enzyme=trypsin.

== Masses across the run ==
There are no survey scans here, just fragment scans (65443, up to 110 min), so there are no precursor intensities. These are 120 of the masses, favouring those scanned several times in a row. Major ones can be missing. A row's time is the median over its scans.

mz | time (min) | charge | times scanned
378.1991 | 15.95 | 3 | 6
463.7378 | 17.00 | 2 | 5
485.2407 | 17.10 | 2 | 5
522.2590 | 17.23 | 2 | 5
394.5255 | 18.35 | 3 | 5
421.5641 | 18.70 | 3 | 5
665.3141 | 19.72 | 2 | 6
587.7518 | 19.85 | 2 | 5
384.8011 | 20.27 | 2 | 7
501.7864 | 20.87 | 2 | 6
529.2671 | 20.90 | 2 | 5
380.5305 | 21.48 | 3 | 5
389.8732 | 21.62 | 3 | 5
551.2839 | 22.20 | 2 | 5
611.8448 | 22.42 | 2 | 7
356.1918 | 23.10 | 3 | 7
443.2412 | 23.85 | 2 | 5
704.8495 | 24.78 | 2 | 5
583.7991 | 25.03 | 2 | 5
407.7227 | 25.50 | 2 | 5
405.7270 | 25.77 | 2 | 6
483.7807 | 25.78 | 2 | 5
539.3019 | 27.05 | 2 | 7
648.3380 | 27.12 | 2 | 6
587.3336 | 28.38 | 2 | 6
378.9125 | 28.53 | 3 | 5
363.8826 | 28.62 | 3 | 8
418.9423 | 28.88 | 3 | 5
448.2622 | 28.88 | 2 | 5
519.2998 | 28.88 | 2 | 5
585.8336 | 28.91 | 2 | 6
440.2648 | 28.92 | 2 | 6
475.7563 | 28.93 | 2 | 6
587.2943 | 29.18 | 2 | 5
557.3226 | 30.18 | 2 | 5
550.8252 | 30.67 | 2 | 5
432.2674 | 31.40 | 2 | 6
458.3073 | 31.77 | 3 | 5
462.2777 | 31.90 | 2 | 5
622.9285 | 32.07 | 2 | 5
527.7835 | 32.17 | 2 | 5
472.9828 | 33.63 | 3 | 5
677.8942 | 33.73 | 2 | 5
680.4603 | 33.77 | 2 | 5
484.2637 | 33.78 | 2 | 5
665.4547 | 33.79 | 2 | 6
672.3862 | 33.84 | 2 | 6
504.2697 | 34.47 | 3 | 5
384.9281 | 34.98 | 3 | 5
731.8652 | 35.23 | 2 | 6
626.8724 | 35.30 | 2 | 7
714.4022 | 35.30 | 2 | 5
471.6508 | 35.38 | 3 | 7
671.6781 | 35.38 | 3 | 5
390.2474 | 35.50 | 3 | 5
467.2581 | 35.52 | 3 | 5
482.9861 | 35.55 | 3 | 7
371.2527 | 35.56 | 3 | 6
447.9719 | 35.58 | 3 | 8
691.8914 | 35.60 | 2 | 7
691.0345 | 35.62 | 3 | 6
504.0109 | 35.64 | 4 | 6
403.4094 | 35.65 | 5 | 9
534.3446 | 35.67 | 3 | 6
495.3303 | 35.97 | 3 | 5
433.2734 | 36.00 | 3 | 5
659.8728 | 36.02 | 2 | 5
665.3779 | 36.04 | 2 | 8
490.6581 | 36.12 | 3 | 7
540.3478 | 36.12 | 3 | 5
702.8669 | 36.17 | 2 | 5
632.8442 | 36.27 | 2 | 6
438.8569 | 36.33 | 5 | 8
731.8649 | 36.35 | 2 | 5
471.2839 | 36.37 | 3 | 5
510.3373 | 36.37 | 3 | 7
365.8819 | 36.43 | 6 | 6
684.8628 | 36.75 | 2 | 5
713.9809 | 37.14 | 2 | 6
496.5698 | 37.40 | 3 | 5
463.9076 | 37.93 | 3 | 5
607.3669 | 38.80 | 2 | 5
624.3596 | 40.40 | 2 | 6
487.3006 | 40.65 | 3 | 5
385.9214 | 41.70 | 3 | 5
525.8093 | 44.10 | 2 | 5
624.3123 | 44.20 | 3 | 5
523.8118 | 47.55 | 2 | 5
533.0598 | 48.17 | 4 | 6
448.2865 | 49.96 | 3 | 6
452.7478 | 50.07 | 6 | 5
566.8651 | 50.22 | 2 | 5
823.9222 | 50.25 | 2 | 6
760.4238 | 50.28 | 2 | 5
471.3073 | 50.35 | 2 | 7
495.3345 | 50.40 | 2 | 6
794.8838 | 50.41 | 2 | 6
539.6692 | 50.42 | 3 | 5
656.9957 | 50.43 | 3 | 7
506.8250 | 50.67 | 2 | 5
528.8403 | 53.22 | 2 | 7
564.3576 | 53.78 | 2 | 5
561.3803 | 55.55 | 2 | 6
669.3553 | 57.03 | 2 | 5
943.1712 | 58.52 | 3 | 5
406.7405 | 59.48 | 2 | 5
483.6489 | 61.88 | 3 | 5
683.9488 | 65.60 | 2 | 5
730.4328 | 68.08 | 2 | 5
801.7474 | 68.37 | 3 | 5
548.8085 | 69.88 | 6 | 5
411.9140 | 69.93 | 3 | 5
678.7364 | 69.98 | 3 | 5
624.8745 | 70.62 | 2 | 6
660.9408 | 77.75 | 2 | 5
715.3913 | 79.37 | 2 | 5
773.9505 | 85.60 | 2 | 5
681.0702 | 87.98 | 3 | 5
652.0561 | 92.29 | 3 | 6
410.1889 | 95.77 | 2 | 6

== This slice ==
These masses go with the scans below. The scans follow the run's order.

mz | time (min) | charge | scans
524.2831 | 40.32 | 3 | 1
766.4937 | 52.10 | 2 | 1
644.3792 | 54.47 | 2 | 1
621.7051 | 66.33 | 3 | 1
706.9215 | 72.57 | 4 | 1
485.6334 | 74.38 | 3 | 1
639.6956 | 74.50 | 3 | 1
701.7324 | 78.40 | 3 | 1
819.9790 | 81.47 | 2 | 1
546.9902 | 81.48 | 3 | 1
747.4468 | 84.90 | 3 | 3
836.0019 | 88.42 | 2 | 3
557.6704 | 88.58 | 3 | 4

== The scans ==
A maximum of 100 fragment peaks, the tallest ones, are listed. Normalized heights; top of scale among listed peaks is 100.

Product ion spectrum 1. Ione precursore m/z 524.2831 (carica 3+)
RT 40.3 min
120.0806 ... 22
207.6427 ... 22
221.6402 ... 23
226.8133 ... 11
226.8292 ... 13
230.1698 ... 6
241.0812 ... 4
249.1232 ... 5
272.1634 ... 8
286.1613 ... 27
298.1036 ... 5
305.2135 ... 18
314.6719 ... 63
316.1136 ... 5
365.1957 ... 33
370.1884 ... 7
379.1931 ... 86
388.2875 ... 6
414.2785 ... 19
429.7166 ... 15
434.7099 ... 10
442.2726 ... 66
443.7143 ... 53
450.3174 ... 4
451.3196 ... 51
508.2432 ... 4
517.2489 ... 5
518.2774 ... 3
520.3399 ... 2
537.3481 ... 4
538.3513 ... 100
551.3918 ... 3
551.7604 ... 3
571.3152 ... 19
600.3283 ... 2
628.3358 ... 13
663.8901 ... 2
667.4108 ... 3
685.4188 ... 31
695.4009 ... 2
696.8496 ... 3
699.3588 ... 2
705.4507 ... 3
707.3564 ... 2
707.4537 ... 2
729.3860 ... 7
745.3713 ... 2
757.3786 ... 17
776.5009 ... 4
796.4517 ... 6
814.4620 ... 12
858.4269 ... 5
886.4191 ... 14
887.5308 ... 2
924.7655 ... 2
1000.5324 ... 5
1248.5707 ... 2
Interpretation: [+304.2071]-HEGEEFSK[+304.2071]
Conf.: 0.99
Peak annotations: F immonium = 120.0806 | b_1²⁺ = 221.6402 | b_2²⁺ = 286.1613 | int(EGE-H2O) = 298.1036 | cleaved tag = 305.2135 | b_3²⁺ = 314.6719 | int(EGE) = 316.1136 | b_4-H2O²⁺ = 370.1884 | b_4²⁺ = 379.1931 | a_1 = 414.2785 | b_5-H2O²⁺ = 434.7099 | b_1 = 442.2726 | b_5²⁺ = 443.7143 | y_1 = 451.3196 | b_6-H2O²⁺ = 508.2432 | b_6²⁺ = 517.2489 | parent-H2O³⁺ = 518.2774 | y_2-H2O = 520.3399 | y_2 = 538.3513 | b_7-H2O²⁺ = 551.7604 | b_2 = 571.3152 | b_3 = 628.3358 | y_3-H2O = 667.4108 | y_3 = 685.4188 | a_4 = 729.3860 | b_4 = 757.3786 | y_4-H2O = 796.4517 | y_4 = 814.4620 | a_5 = 858.4269 | b_5 = 886.4191 | y_6 = 1000.5324

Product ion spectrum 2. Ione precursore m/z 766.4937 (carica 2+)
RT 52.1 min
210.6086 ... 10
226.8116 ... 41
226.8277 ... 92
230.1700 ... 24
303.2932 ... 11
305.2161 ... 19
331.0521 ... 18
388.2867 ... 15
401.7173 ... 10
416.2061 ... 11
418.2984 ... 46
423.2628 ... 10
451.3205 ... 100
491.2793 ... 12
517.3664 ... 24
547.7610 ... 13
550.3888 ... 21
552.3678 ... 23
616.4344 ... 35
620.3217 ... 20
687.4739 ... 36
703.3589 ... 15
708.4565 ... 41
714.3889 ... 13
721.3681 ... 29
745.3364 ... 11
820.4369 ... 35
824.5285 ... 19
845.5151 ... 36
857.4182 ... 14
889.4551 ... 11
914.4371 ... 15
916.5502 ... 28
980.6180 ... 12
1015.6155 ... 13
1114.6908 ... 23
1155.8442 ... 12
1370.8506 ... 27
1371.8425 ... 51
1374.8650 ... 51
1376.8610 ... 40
Interpretation: [+304.2071]-IVVAHGVTK[+304.2071]
Conf.: 0.99
Peak annotations: cleaved tag = 305.2161 | b_1 = 418.2984 | y_5²⁺ = 423.2628 | y_1 = 451.3205 | b_2 = 517.3664 | y_2 = 552.3678 | b_3 = 616.4344 | b_4 = 687.4739 | y_4 = 708.4565 | b_5 = 824.5285 | y_5 = 845.5151 | y_6 = 916.5502 | b_7 = 980.6180 | y_7 = 1015.6155 | y_8 = 1114.6908

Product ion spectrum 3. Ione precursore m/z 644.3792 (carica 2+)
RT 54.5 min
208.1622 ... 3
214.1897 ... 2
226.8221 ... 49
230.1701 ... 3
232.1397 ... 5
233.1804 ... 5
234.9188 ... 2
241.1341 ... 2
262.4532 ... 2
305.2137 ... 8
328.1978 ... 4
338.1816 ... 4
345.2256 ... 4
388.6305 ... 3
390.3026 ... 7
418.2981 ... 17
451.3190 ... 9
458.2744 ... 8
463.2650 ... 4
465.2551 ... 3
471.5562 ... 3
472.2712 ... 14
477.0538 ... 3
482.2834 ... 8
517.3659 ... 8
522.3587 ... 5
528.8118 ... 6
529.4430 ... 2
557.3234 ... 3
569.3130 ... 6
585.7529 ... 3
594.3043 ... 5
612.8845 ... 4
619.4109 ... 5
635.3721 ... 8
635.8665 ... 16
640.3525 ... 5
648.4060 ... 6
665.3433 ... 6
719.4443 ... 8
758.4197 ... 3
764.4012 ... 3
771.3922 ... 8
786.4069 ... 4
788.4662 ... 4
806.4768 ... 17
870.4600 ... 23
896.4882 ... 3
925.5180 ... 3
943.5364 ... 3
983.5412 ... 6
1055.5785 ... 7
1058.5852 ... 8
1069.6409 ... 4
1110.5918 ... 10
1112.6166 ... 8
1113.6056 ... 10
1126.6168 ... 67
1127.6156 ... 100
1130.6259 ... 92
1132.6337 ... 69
Interpretation: [+304.2071]-LVMASHLGR
Conf.: 0.50
Runners-up: [+304.2071]-IVMASHLGR 0.50
I/L variants: identical fragment masses.
Peak annotations under the best match: y_2 = 232.1397 | cleaved tag = 305.2137 | y_3-NH3 = 328.1978 | int(SHL) = 338.1816 | y_3 = 345.2256 | a_1 = 390.3026 | b_1 = 418.2981 | b_6-H2O²⁺ = 463.2650 | y_4-NH3 = 465.2551 | b_6²⁺ = 472.2712 | y_4 = 482.2834 | b_2 = 517.3659 | b_7²⁺ = 528.8118 | b_8²⁺ = 557.3234 | y_5 = 569.3130 | parent-H2O²⁺ = 635.3721 | parent-NH3²⁺ = 635.8665 | y_6 = 640.3525 | b_3 = 648.4060 | b_4 = 719.4443 | y_7 = 771.3922 | b_5-H2O = 788.4662 | b_5 = 806.4768 | y_8 = 870.4600 | b_6-H2O = 925.5180 | b_6 = 943.5364

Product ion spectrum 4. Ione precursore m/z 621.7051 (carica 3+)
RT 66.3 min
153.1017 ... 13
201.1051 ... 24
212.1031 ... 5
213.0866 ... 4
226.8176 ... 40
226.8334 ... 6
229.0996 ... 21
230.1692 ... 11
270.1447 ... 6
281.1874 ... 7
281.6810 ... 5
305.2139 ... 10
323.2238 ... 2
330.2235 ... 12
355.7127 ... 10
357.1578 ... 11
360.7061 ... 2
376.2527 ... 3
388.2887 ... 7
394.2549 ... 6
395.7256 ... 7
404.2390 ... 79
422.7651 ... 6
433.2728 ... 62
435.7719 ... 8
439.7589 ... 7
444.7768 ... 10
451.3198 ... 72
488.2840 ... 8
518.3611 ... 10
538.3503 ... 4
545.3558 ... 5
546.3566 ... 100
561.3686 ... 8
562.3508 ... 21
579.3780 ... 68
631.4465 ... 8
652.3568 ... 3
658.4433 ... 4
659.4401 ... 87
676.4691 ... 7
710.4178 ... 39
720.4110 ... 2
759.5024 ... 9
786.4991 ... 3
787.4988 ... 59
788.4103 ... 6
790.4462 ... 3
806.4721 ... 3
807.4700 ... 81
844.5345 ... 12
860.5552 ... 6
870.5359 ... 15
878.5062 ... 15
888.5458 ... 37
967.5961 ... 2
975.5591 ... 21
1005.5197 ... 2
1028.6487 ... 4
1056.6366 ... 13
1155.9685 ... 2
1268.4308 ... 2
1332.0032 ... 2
Interpretation: [+304.2071]-QLLQTPAPMQK[+304.2071]
Conf.: 0.99
Peak annotations: int(PM-CO) = 201.1051 | int(PM) = 229.0996 | int(TPA) = 270.1447 | y_2-NH3²⁺ = 281.6810 | cleaved tag = 305.2139 | y_3²⁺ = 355.7127 | int(PMQ) = 357.1578 | y_4-NH3²⁺ = 395.7256 | y_4²⁺ = 404.2390 | b_1 = 433.2728 | y_5²⁺ = 439.7589 | y_1 = 451.3198 | y_6²⁺ = 488.2840 | a_2 = 518.3611 | b_2 = 546.3566 | y_2-H2O = 561.3686 | y_2-NH3 = 562.3508 | y_2 = 579.3780 | a_3 = 631.4465 | b_3 = 659.4401 | y_3 = 710.4178 | a_4 = 759.5024 | b_4 = 787.4988 | y_4-NH3 = 790.4462 | y_4 = 807.4700 | a_5 = 860.5552 | b_5-H2O = 870.5359 | y_5 = 878.5062 | b_5 = 888.5458 | b_6-H2O = 967.5961 | y_6 = 975.5591 | b_7 = 1056.6366

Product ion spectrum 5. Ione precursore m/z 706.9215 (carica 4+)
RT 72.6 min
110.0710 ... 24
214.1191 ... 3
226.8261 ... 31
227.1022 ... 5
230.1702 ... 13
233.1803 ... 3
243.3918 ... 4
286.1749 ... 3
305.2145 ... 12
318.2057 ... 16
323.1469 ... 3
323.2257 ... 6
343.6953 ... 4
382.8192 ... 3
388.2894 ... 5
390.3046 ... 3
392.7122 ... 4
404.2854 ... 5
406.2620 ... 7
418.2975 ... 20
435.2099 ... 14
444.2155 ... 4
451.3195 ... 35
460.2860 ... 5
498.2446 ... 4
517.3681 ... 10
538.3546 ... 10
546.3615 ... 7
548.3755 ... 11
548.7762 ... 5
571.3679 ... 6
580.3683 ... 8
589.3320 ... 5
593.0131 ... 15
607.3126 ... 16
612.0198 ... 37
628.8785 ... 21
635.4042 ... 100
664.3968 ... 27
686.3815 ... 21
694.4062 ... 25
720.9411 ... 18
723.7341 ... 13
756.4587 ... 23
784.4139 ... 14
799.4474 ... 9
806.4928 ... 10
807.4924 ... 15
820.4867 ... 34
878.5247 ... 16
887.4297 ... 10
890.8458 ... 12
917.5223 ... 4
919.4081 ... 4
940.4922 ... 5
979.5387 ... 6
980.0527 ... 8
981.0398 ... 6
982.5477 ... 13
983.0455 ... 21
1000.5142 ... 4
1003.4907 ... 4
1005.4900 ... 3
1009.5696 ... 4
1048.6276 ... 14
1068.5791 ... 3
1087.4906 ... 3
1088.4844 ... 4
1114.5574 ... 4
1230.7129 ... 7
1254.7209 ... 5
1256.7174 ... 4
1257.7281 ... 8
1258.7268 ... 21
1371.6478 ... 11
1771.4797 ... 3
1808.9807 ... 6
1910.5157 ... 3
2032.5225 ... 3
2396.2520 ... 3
Interpretation: [+304.2071]-LAGYK[+304.2071]DALAQHGIALNEK[+304.2071]
Conf.: 0.90
Peak annotations: H immonium = 110.0710 | cleaved tag = 305.2145 | int(QHG) = 323.1469 | a_1 = 390.3046 | b_1 = 418.2975 | y_1 = 451.3195 | b_3 = 546.3615 | b_5²⁺ = 571.3679 | y_2 = 580.3683 | b_11³⁺ = 593.0131 | b_12³⁺ = 612.0198 | b_6²⁺ = 628.8785 | b_7²⁺ = 664.3968 | y_3 = 694.4062 | b_8²⁺ = 720.9411 | b_9²⁺ = 756.4587 | y_4 = 807.4924 | b_10²⁺ = 820.4867 | y_5 = 878.5247 | b_12²⁺ = 917.5223 | y_7 = 1048.6276

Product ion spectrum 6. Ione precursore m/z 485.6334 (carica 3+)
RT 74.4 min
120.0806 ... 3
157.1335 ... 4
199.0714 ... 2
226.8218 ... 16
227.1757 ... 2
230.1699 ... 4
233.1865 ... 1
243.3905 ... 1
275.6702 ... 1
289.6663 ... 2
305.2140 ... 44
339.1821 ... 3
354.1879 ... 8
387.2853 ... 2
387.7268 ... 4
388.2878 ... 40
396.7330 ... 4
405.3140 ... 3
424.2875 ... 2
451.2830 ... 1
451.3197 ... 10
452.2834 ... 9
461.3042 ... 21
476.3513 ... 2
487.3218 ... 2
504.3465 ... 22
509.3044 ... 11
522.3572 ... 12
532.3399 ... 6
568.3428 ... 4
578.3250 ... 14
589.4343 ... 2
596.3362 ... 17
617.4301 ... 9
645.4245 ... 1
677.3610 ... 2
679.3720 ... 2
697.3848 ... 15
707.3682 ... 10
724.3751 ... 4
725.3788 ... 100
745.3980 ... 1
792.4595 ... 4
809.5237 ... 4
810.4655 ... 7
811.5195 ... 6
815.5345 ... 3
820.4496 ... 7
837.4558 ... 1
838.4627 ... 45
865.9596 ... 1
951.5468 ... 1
Interpretation: unknown

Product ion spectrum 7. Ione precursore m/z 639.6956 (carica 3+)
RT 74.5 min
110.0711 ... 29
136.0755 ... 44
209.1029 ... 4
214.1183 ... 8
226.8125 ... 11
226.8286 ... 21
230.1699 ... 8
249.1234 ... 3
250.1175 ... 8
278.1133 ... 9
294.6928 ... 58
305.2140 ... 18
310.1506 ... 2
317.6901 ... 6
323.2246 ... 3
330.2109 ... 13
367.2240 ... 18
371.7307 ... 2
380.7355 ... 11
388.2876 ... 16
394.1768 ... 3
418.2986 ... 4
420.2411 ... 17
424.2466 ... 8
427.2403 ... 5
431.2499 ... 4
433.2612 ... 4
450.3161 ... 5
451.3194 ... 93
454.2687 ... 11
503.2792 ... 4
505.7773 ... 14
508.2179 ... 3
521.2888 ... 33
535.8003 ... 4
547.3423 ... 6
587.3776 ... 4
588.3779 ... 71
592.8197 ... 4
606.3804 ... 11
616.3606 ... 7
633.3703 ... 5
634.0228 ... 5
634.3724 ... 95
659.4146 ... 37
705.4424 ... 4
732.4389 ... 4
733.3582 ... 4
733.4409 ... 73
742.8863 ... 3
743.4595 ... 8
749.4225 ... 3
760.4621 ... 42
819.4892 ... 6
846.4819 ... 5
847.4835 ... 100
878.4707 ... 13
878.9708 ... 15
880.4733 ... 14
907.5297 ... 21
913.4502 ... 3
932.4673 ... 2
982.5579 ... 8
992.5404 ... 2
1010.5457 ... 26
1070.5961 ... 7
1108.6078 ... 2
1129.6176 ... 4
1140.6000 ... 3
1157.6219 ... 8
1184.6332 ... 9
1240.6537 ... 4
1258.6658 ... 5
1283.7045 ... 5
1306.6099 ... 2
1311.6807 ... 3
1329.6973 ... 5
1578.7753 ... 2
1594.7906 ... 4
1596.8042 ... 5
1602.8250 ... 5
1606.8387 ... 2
Interpretation: [+304.2071]-DTLVNYFTAHK[+304.2071]
Conf.: 0.99
Peak annotations: H immonium = 110.0711 | Y immonium = 136.0755 | int(AH) = 209.1029 | int(VN) = 214.1183 | int(FT) = 249.1234 | int(NY-CO) = 250.1175 | int(NY) = 278.1133 | y_2²⁺ = 294.6928 | cleaved tag = 305.2140 | int(TAH) = 310.1506 | y_3²⁺ = 330.2109 | y_4-H2O²⁺ = 371.7307 | y_4²⁺ = 380.7355 | b_1 = 420.2411 | y_1 = 451.3194 | y_5²⁺ = 454.2687 | b_2-H2O = 503.2792 | b_2 = 521.2888 | y_6²⁺ = 535.8003 | y_2 = 588.3779 | y_7²⁺ = 592.8197 | a_3 = 606.3804 | b_3-H2O = 616.3606 | parent-NH3³⁺ = 634.0228 | b_3 = 634.3724 | y_3 = 659.4146 | a_4 = 705.4424 | b_4 = 733.4409 | y_10²⁺ = 749.4225 | y_4 = 760.4621 | a_5 = 819.4892 | b_5 = 847.4835 | y_5 = 907.5297 | a_6 = 982.5579 | b_6-H2O = 992.5404 | b_6 = 1010.5457 | y_6 = 1070.5961 | a_7 = 1129.6176 | b_7 = 1157.6219 | y_7 = 1184.6332 | b_8-H2O = 1240.6537 | b_8 = 1258.6658 | y_8 = 1283.7045 | b_9-H2O = 1311.6807 | b_9 = 1329.6973

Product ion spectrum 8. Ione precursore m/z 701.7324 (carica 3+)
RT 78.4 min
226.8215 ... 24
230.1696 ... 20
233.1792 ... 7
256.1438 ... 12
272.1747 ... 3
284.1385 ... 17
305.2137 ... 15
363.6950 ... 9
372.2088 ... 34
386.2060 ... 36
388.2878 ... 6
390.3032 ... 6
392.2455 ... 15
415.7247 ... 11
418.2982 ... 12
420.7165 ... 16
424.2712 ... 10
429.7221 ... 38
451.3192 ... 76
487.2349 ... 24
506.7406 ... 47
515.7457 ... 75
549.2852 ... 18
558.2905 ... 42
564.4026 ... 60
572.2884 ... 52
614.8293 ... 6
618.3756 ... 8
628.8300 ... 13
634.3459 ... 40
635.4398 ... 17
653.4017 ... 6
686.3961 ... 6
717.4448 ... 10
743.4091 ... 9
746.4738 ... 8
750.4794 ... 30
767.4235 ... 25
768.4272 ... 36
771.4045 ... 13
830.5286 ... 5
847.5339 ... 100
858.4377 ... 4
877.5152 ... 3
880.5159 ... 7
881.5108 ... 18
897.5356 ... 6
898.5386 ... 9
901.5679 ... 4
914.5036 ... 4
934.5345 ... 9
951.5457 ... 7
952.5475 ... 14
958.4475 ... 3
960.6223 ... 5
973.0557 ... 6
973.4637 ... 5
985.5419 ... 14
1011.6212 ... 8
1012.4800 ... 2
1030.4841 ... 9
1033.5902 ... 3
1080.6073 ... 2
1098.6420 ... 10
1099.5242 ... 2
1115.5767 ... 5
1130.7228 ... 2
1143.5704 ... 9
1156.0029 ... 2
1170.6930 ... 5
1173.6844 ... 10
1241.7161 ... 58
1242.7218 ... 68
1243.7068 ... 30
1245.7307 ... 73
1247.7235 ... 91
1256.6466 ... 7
Interpretation: [+304.2071]-GTNGHSN[+0.9840]GIIPWLK[+304.2071]
Conf.: 0.99
Peak annotations: int(PW-CO) = 256.1438 | int(PW) = 284.1385 | cleaved tag = 305.2137 | b_5²⁺ = 386.2060 | b_6-H2O²⁺ = 420.7165 | y_4²⁺ = 424.2712 | b_6²⁺ = 429.7221 | y_1 = 451.3192 | b_7²⁺ = 487.2349 | b_8-H2O²⁺ = 506.7406 | b_8²⁺ = 515.7457 | y_2 = 564.4026 | b_9²⁺ = 572.2884 | b_10²⁺ = 628.8300 | b_4 = 634.3459 | a_5 = 743.4091 | y_3 = 750.4794 | b_5 = 771.4045 | y_4 = 847.5339 | b_6 = 858.4377 | y_5 = 960.6223 | b_7 = 973.4637 | b_8-H2O = 1012.4800 | b_8 = 1030.4841 | a_9 = 1115.5767 | y_7 = 1130.7228 | b_9 = 1143.5704 | b_10 = 1256.6466

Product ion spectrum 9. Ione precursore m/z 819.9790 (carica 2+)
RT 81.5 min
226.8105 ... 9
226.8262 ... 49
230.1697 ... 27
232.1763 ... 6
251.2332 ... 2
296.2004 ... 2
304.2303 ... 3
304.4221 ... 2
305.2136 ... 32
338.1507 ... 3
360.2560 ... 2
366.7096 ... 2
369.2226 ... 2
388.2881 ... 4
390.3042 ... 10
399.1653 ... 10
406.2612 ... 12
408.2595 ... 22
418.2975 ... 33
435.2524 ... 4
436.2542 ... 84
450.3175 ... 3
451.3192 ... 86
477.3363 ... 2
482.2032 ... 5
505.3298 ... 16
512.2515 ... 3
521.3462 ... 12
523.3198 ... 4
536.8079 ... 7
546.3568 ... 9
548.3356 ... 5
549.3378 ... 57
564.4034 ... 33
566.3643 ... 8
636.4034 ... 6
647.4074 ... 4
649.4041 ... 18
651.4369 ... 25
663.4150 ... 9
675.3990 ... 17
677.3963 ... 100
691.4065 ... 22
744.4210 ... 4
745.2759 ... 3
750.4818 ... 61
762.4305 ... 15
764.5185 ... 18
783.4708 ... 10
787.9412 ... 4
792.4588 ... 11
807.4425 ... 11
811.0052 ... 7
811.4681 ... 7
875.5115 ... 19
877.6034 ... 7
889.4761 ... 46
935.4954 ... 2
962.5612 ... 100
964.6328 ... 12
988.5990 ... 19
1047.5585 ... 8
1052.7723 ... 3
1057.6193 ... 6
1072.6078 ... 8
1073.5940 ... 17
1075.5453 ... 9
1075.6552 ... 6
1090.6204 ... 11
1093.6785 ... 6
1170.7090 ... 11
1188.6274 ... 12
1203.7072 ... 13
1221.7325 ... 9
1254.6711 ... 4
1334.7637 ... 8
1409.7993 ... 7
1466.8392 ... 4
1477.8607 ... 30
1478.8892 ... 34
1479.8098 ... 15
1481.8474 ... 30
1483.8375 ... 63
Interpretation: [+304.2071]-MIQPDWLK[+304.2071]
Conf.: 0.99
Peak annotations: cleaved tag = 305.2136 | int(PDW) = 399.1653 | a_1 = 408.2595 | b_1 = 436.2542 | y_1 = 451.3192 | int(PDWL) = 512.2515 | a_2 = 521.3462 | y_6-H2O²⁺ = 536.8079 | b_2 = 549.3378 | y_2 = 564.4034 | a_3 = 649.4041 | b_3 = 677.3963 | y_3 = 750.4818 | parent-NH3²⁺ = 811.4681 | b_5 = 889.4761 | y_5 = 962.5612 | a_6 = 1047.5585 | y_6-H2O = 1072.6078 | y_6-NH3 = 1073.5940 | b_6 = 1075.5453 | y_6 = 1090.6204 | y_7 = 1203.7072

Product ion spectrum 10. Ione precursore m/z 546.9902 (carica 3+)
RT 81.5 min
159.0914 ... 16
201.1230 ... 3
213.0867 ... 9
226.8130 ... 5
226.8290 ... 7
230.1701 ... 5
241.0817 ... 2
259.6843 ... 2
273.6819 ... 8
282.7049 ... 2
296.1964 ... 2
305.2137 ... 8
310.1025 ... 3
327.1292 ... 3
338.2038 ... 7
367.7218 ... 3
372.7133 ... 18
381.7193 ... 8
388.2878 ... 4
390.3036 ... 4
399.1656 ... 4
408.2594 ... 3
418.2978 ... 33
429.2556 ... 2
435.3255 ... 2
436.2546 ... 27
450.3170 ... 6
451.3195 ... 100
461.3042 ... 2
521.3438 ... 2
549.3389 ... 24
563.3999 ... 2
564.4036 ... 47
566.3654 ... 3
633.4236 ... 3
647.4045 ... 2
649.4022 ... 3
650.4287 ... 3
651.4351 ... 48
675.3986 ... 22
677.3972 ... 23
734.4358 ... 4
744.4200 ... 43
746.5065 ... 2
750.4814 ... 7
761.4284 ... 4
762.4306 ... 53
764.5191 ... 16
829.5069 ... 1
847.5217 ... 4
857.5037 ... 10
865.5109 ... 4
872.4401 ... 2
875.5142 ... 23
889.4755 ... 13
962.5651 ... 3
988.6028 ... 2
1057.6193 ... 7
Same neutral mass as scan 9, in a different charge state and at about the same time. The peaks in common include scan 9's b_1, b_2, b_3, b_5, y_1, y_2, y_3 and y_5.
Interpretation: [+304.2071]-MIQPDWLK[+304.2071]
Conf.: 0.99
Peak annotations: W immonium = 159.0914 | int(PD) = 213.0867 | y_2²⁺ = 282.7049 | cleaved tag = 305.2137 | int(PDW) = 399.1656 | a_1 = 408.2594 | b_1 = 436.2546 | y_1 = 451.3195 | a_2 = 521.3438 | b_2 = 549.3389 | y_2 = 564.4036 | a_3 = 649.4022 | b_3 = 677.3972 | y_3 = 750.4814 | y_4 = 865.5109 | b_5 = 889.4755 | y_5 = 962.5651
Likely co-fragmented peptide: [+304.2071]-IQESILSLK[+304.2071] (3+), giving y_3 = 651.4351 | b_3 = 675.3986 | b_4 = 762.4306 | y_4 = 764.5191 | b_5 = 875.5142 | b_6 = 988.6028

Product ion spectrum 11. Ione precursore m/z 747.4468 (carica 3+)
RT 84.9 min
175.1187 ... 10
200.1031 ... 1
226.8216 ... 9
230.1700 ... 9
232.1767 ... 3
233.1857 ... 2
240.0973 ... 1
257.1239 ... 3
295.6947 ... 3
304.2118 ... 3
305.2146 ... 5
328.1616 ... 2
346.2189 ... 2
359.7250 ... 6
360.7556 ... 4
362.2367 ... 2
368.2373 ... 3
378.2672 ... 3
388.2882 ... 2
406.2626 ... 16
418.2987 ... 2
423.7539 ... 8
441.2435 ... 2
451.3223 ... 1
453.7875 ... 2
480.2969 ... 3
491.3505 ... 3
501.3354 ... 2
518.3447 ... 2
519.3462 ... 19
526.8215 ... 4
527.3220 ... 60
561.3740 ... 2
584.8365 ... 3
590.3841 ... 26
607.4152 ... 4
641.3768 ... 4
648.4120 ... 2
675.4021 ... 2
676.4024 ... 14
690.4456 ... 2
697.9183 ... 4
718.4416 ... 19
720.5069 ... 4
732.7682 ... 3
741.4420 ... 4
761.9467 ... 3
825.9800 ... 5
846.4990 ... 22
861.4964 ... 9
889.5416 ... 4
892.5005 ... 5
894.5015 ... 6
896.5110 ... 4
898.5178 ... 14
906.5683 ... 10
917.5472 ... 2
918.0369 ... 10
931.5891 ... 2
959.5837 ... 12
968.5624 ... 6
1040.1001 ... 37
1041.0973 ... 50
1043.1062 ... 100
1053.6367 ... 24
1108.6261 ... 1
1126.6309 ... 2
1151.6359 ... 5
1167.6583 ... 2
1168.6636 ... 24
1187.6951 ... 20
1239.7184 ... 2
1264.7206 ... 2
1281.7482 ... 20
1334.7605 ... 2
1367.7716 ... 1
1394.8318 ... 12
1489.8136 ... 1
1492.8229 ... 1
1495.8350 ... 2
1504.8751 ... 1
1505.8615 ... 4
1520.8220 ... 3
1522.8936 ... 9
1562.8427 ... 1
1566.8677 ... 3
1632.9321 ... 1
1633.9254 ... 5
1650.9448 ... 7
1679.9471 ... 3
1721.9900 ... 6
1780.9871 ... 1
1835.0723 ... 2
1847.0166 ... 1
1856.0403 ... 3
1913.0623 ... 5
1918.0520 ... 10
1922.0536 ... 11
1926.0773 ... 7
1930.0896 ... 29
Interpretation: [+304.2071]-TLAQQLIDFGEIK[+304.2071]R
Conf.: 0.99
Peak annotations: y_1 = 175.1187 | int(AQ) = 200.1031 | int(QQ) = 257.1239 | y_2²⁺ = 304.2118 | cleaved tag = 305.2146 | int(AQQ) = 328.1616 | y_3²⁺ = 360.7556 | a_1 = 378.2672 | b_1 = 406.2626 | int(LAQQ) = 441.2435 | y_5²⁺ = 453.7875 | a_2 = 491.3505 | b_2-H2O = 501.3354 | b_2 = 519.3462 | y_6²⁺ = 527.3220 | y_7²⁺ = 584.8365 | b_3 = 590.3841 | y_2 = 607.4152 | y_8²⁺ = 641.3768 | a_4 = 690.4456 | y_9²⁺ = 697.9183 | b_4 = 718.4416 | y_3 = 720.5069 | parent-H2O³⁺ = 741.4420 | y_10²⁺ = 761.9467 | y_11²⁺ = 825.9800 | b_5 = 846.4990 | y_12²⁺ = 861.4964 | y_5-NH3 = 889.5416 | y_5 = 906.5683 | y_13²⁺ = 918.0369 | a_6 = 931.5891 | b_6 = 959.5837 | y_6 = 1053.6367 | y_7-NH3 = 1151.6359 | y_7 = 1168.6636 | b_8 = 1187.6951 | y_8-NH3 = 1264.7206 | y_8 = 1281.7482 | b_9 = 1334.7605 | y_9 = 1394.8318 | a_11 = 1492.8229 | y_10-H2O = 1504.8751 | y_10-NH3 = 1505.8615 | b_11 = 1520.8220 | y_10 = 1522.8936 | y_11-H2O = 1632.9321 | b_12 = 1633.9254 | y_11 = 1650.9448 | y_12 = 1721.9900 | y_13 = 1835.0723

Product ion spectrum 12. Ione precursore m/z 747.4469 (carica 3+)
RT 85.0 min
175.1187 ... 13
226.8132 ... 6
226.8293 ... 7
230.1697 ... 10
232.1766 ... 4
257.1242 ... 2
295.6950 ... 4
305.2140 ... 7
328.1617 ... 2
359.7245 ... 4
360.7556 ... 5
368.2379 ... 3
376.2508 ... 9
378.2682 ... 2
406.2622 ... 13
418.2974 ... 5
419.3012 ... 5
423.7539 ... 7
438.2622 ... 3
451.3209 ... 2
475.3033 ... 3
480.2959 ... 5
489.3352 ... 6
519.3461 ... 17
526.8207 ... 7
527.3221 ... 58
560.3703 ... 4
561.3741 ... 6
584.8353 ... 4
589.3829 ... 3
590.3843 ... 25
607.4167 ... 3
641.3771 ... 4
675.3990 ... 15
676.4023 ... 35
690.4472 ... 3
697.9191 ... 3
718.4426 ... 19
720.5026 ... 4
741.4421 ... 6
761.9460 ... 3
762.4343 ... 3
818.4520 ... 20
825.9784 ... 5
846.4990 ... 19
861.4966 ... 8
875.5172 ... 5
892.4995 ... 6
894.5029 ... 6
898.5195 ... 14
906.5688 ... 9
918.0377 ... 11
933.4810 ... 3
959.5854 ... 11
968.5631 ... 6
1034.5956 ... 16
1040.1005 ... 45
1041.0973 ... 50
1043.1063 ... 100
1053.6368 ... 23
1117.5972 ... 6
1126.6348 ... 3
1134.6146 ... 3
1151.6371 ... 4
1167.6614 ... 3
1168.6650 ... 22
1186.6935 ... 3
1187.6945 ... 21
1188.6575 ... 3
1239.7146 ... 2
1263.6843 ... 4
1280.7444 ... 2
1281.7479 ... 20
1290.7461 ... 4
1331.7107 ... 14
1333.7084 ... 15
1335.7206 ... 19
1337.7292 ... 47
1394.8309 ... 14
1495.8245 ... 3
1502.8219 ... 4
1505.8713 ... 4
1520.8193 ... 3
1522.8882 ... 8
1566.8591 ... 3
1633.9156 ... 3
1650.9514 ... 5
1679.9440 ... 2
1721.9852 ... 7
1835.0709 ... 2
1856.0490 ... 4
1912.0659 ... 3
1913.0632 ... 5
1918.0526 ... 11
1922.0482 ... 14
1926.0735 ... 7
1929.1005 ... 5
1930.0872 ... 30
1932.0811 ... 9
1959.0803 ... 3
The same precursor as scan 11 and at about the same time. Shared peaks include that scan's y_10, y_10²⁺, y_11, y_11²⁺, y_12, y_12²⁺, y_13 and y_13²⁺.
Interpretation: [+304.2071]-TLAQQLIDFGEIK[+304.2071]R
Conf.: 0.99
Peak annotations: y_1 = 175.1187 | cleaved tag = 305.2140 | int(AQQ) = 328.1617 | y_3²⁺ = 360.7556 | a_1 = 378.2682 | b_1 = 406.2622 | b_2 = 519.3461 | y_6²⁺ = 527.3221 | y_7²⁺ = 584.8353 | b_3 = 590.3843 | y_2 = 607.4167 | y_8²⁺ = 641.3771 | a_4 = 690.4472 | y_9²⁺ = 697.9191 | b_4 = 718.4426 | y_3 = 720.5026 | parent-H2O³⁺ = 741.4421 | y_10²⁺ = 761.9460 | y_11²⁺ = 825.9784 | b_5 = 846.4990 | y_12²⁺ = 861.4966 | y_5 = 906.5688 | y_13²⁺ = 918.0377 | b_6 = 959.5854 | y_6 = 1053.6368 | y_7-NH3 = 1151.6371 | y_7 = 1168.6650 | b_8 = 1187.6945 | y_8 = 1281.7479 | y_9 = 1394.8309 | b_11-H2O = 1502.8219 | y_10-NH3 = 1505.8713 | b_11 = 1520.8193 | y_10 = 1522.8882 | b_12 = 1633.9156 | y_11 = 1650.9514 | y_12 = 1721.9852 | y_13 = 1835.0709

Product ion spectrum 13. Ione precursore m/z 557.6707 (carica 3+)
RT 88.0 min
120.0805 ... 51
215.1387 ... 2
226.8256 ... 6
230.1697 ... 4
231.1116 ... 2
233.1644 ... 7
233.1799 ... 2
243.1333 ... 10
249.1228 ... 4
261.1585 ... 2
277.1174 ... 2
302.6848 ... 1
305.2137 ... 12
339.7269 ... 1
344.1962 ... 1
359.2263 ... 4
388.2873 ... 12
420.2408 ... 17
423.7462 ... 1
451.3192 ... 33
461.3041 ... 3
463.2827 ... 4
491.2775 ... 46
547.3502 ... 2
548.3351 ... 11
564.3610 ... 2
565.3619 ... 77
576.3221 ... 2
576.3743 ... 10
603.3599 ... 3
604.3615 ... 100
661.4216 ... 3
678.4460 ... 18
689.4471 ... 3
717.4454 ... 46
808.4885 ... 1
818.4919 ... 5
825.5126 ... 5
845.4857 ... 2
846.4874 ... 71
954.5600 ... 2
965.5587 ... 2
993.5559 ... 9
Interpretation: [+304.2071]-DAILEFLNK[+304.2071]
Conf.: 0.99
Peak annotations: F immonium = 120.0805 | int(LE-CO) = 215.1387 | int(FL-CO) = 233.1644 | int(LE) = 243.1333 | int(EF-CO) = 249.1228 | int(FL) = 261.1585 | int(EF) = 277.1174 | cleaved tag = 305.2137 | y_3²⁺ = 339.7269 | b_1 = 420.2408 | y_1 = 451.3192 | a_2 = 463.2827 | b_2 = 491.2775 | y_2-H2O = 547.3502 | y_2-NH3 = 548.3351 | y_2 = 565.3619 | b_3 = 604.3615 | y_3-NH3 = 661.4216 | y_3 = 678.4460 | a_4 = 689.4471 | b_4 = 717.4454 | y_4-NH3 = 808.4885 | a_5 = 818.4919 | y_4 = 825.5126 | b_5 = 846.4874 | y_5 = 954.5600 | a_6 = 965.5587 | b_6 = 993.5559

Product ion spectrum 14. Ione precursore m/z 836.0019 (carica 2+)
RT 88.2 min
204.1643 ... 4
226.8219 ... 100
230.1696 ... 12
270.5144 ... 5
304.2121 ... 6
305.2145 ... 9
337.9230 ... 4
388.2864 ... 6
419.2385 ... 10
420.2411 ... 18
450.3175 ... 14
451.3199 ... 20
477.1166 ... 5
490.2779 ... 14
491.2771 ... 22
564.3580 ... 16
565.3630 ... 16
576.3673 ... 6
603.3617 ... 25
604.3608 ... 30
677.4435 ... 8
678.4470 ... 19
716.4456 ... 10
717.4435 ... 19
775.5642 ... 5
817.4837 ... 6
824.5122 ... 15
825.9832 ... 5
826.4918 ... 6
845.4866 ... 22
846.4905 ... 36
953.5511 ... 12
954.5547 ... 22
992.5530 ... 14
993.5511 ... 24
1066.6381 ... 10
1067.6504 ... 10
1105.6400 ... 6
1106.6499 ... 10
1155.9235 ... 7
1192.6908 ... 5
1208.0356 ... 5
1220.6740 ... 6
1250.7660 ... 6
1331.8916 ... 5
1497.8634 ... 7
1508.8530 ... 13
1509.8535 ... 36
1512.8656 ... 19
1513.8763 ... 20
The same neutral mass as scan 13, in a different charge state and at about the same time. Recurring here: that scan's b_3, b_4, b_5, b_6, y_1, y_2, y_3 and y_5.
Interpretation: [+304.2071]-DAILEFLNK[+304.2071]
Conf.: 0.99
Peak annotations: cleaved tag = 305.2145 | b_1 = 420.2411 | y_1 = 451.3199 | b_2 = 491.2771 | y_2 = 565.3630 | a_3 = 576.3673 | b_3 = 604.3608 | y_3 = 678.4470 | b_4 = 717.4435 | b_5 = 846.4905 | y_5 = 954.5547 | b_6 = 993.5511 | y_6 = 1067.6504 | b_7 = 1106.6499 | a_8 = 1192.6908 | b_8 = 1220.6740

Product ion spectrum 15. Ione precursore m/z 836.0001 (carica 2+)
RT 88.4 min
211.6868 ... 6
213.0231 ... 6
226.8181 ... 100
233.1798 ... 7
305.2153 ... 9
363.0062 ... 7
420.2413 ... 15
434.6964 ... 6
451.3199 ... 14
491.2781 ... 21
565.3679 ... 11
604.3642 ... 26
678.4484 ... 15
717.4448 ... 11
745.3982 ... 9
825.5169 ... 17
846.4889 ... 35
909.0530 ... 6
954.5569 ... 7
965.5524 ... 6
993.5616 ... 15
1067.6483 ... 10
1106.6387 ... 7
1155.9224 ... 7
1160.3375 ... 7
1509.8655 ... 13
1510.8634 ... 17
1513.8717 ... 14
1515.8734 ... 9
Same precursor as scan 14 and at about the same time. Recurring here: scan 14's b_5, b_6, b_7, y_1, y_2, y_3, y_5 and y_6.
Interpretation: [+304.2071]-DAILEFLNK[+304.2071]
Conf.: 0.99
Peak annotations: cleaved tag = 305.2153 | b_1 = 420.2413 | y_1 = 451.3199 | b_2 = 491.2781 | y_2 = 565.3679 | b_3 = 604.3642 | y_3 = 678.4484 | b_4 = 717.4448 | y_4 = 825.5169 | b_5 = 846.4889 | y_5 = 954.5569 | b_6 = 993.5616 | y_6 = 1067.6483 | b_7 = 1106.6387

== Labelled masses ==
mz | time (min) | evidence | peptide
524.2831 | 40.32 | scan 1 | [+304.2071]-HEGEEFSK[+304.2071]
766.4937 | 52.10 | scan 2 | [+304.2071]-IVVAHGVTK[+304.2071]
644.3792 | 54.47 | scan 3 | [+304.2071]-LVMASHLGR (I or L uncertain)
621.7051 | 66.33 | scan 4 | [+304.2071]-QLLQTPAPMQK[+304.2071]
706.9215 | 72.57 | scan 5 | [+304.2071]-LAGYK[+304.2071]DALAQHGIALNEK[+304.2071]
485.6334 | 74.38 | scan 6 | unassigned
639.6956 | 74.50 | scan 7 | [+304.2071]-DTLVNYFTAHK[+304.2071]
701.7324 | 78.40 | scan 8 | [+304.2071]-GTNGHSN[+0.9840]GIIPWLK[+304.2071]
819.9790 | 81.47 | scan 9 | [+304.2071]-MIQPDWLK[+304.2071]
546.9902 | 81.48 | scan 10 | [+304.2071]-MIQPDWLK[+304.2071]
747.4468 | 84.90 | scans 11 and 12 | [+304.2071]-TLAQQLIDFGEIK[+304.2071]R
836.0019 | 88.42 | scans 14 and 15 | [+304.2071]-DAILEFLNK[+304.2071]
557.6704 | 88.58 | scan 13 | [+304.2071]-DAILEFLNK[+304.2071]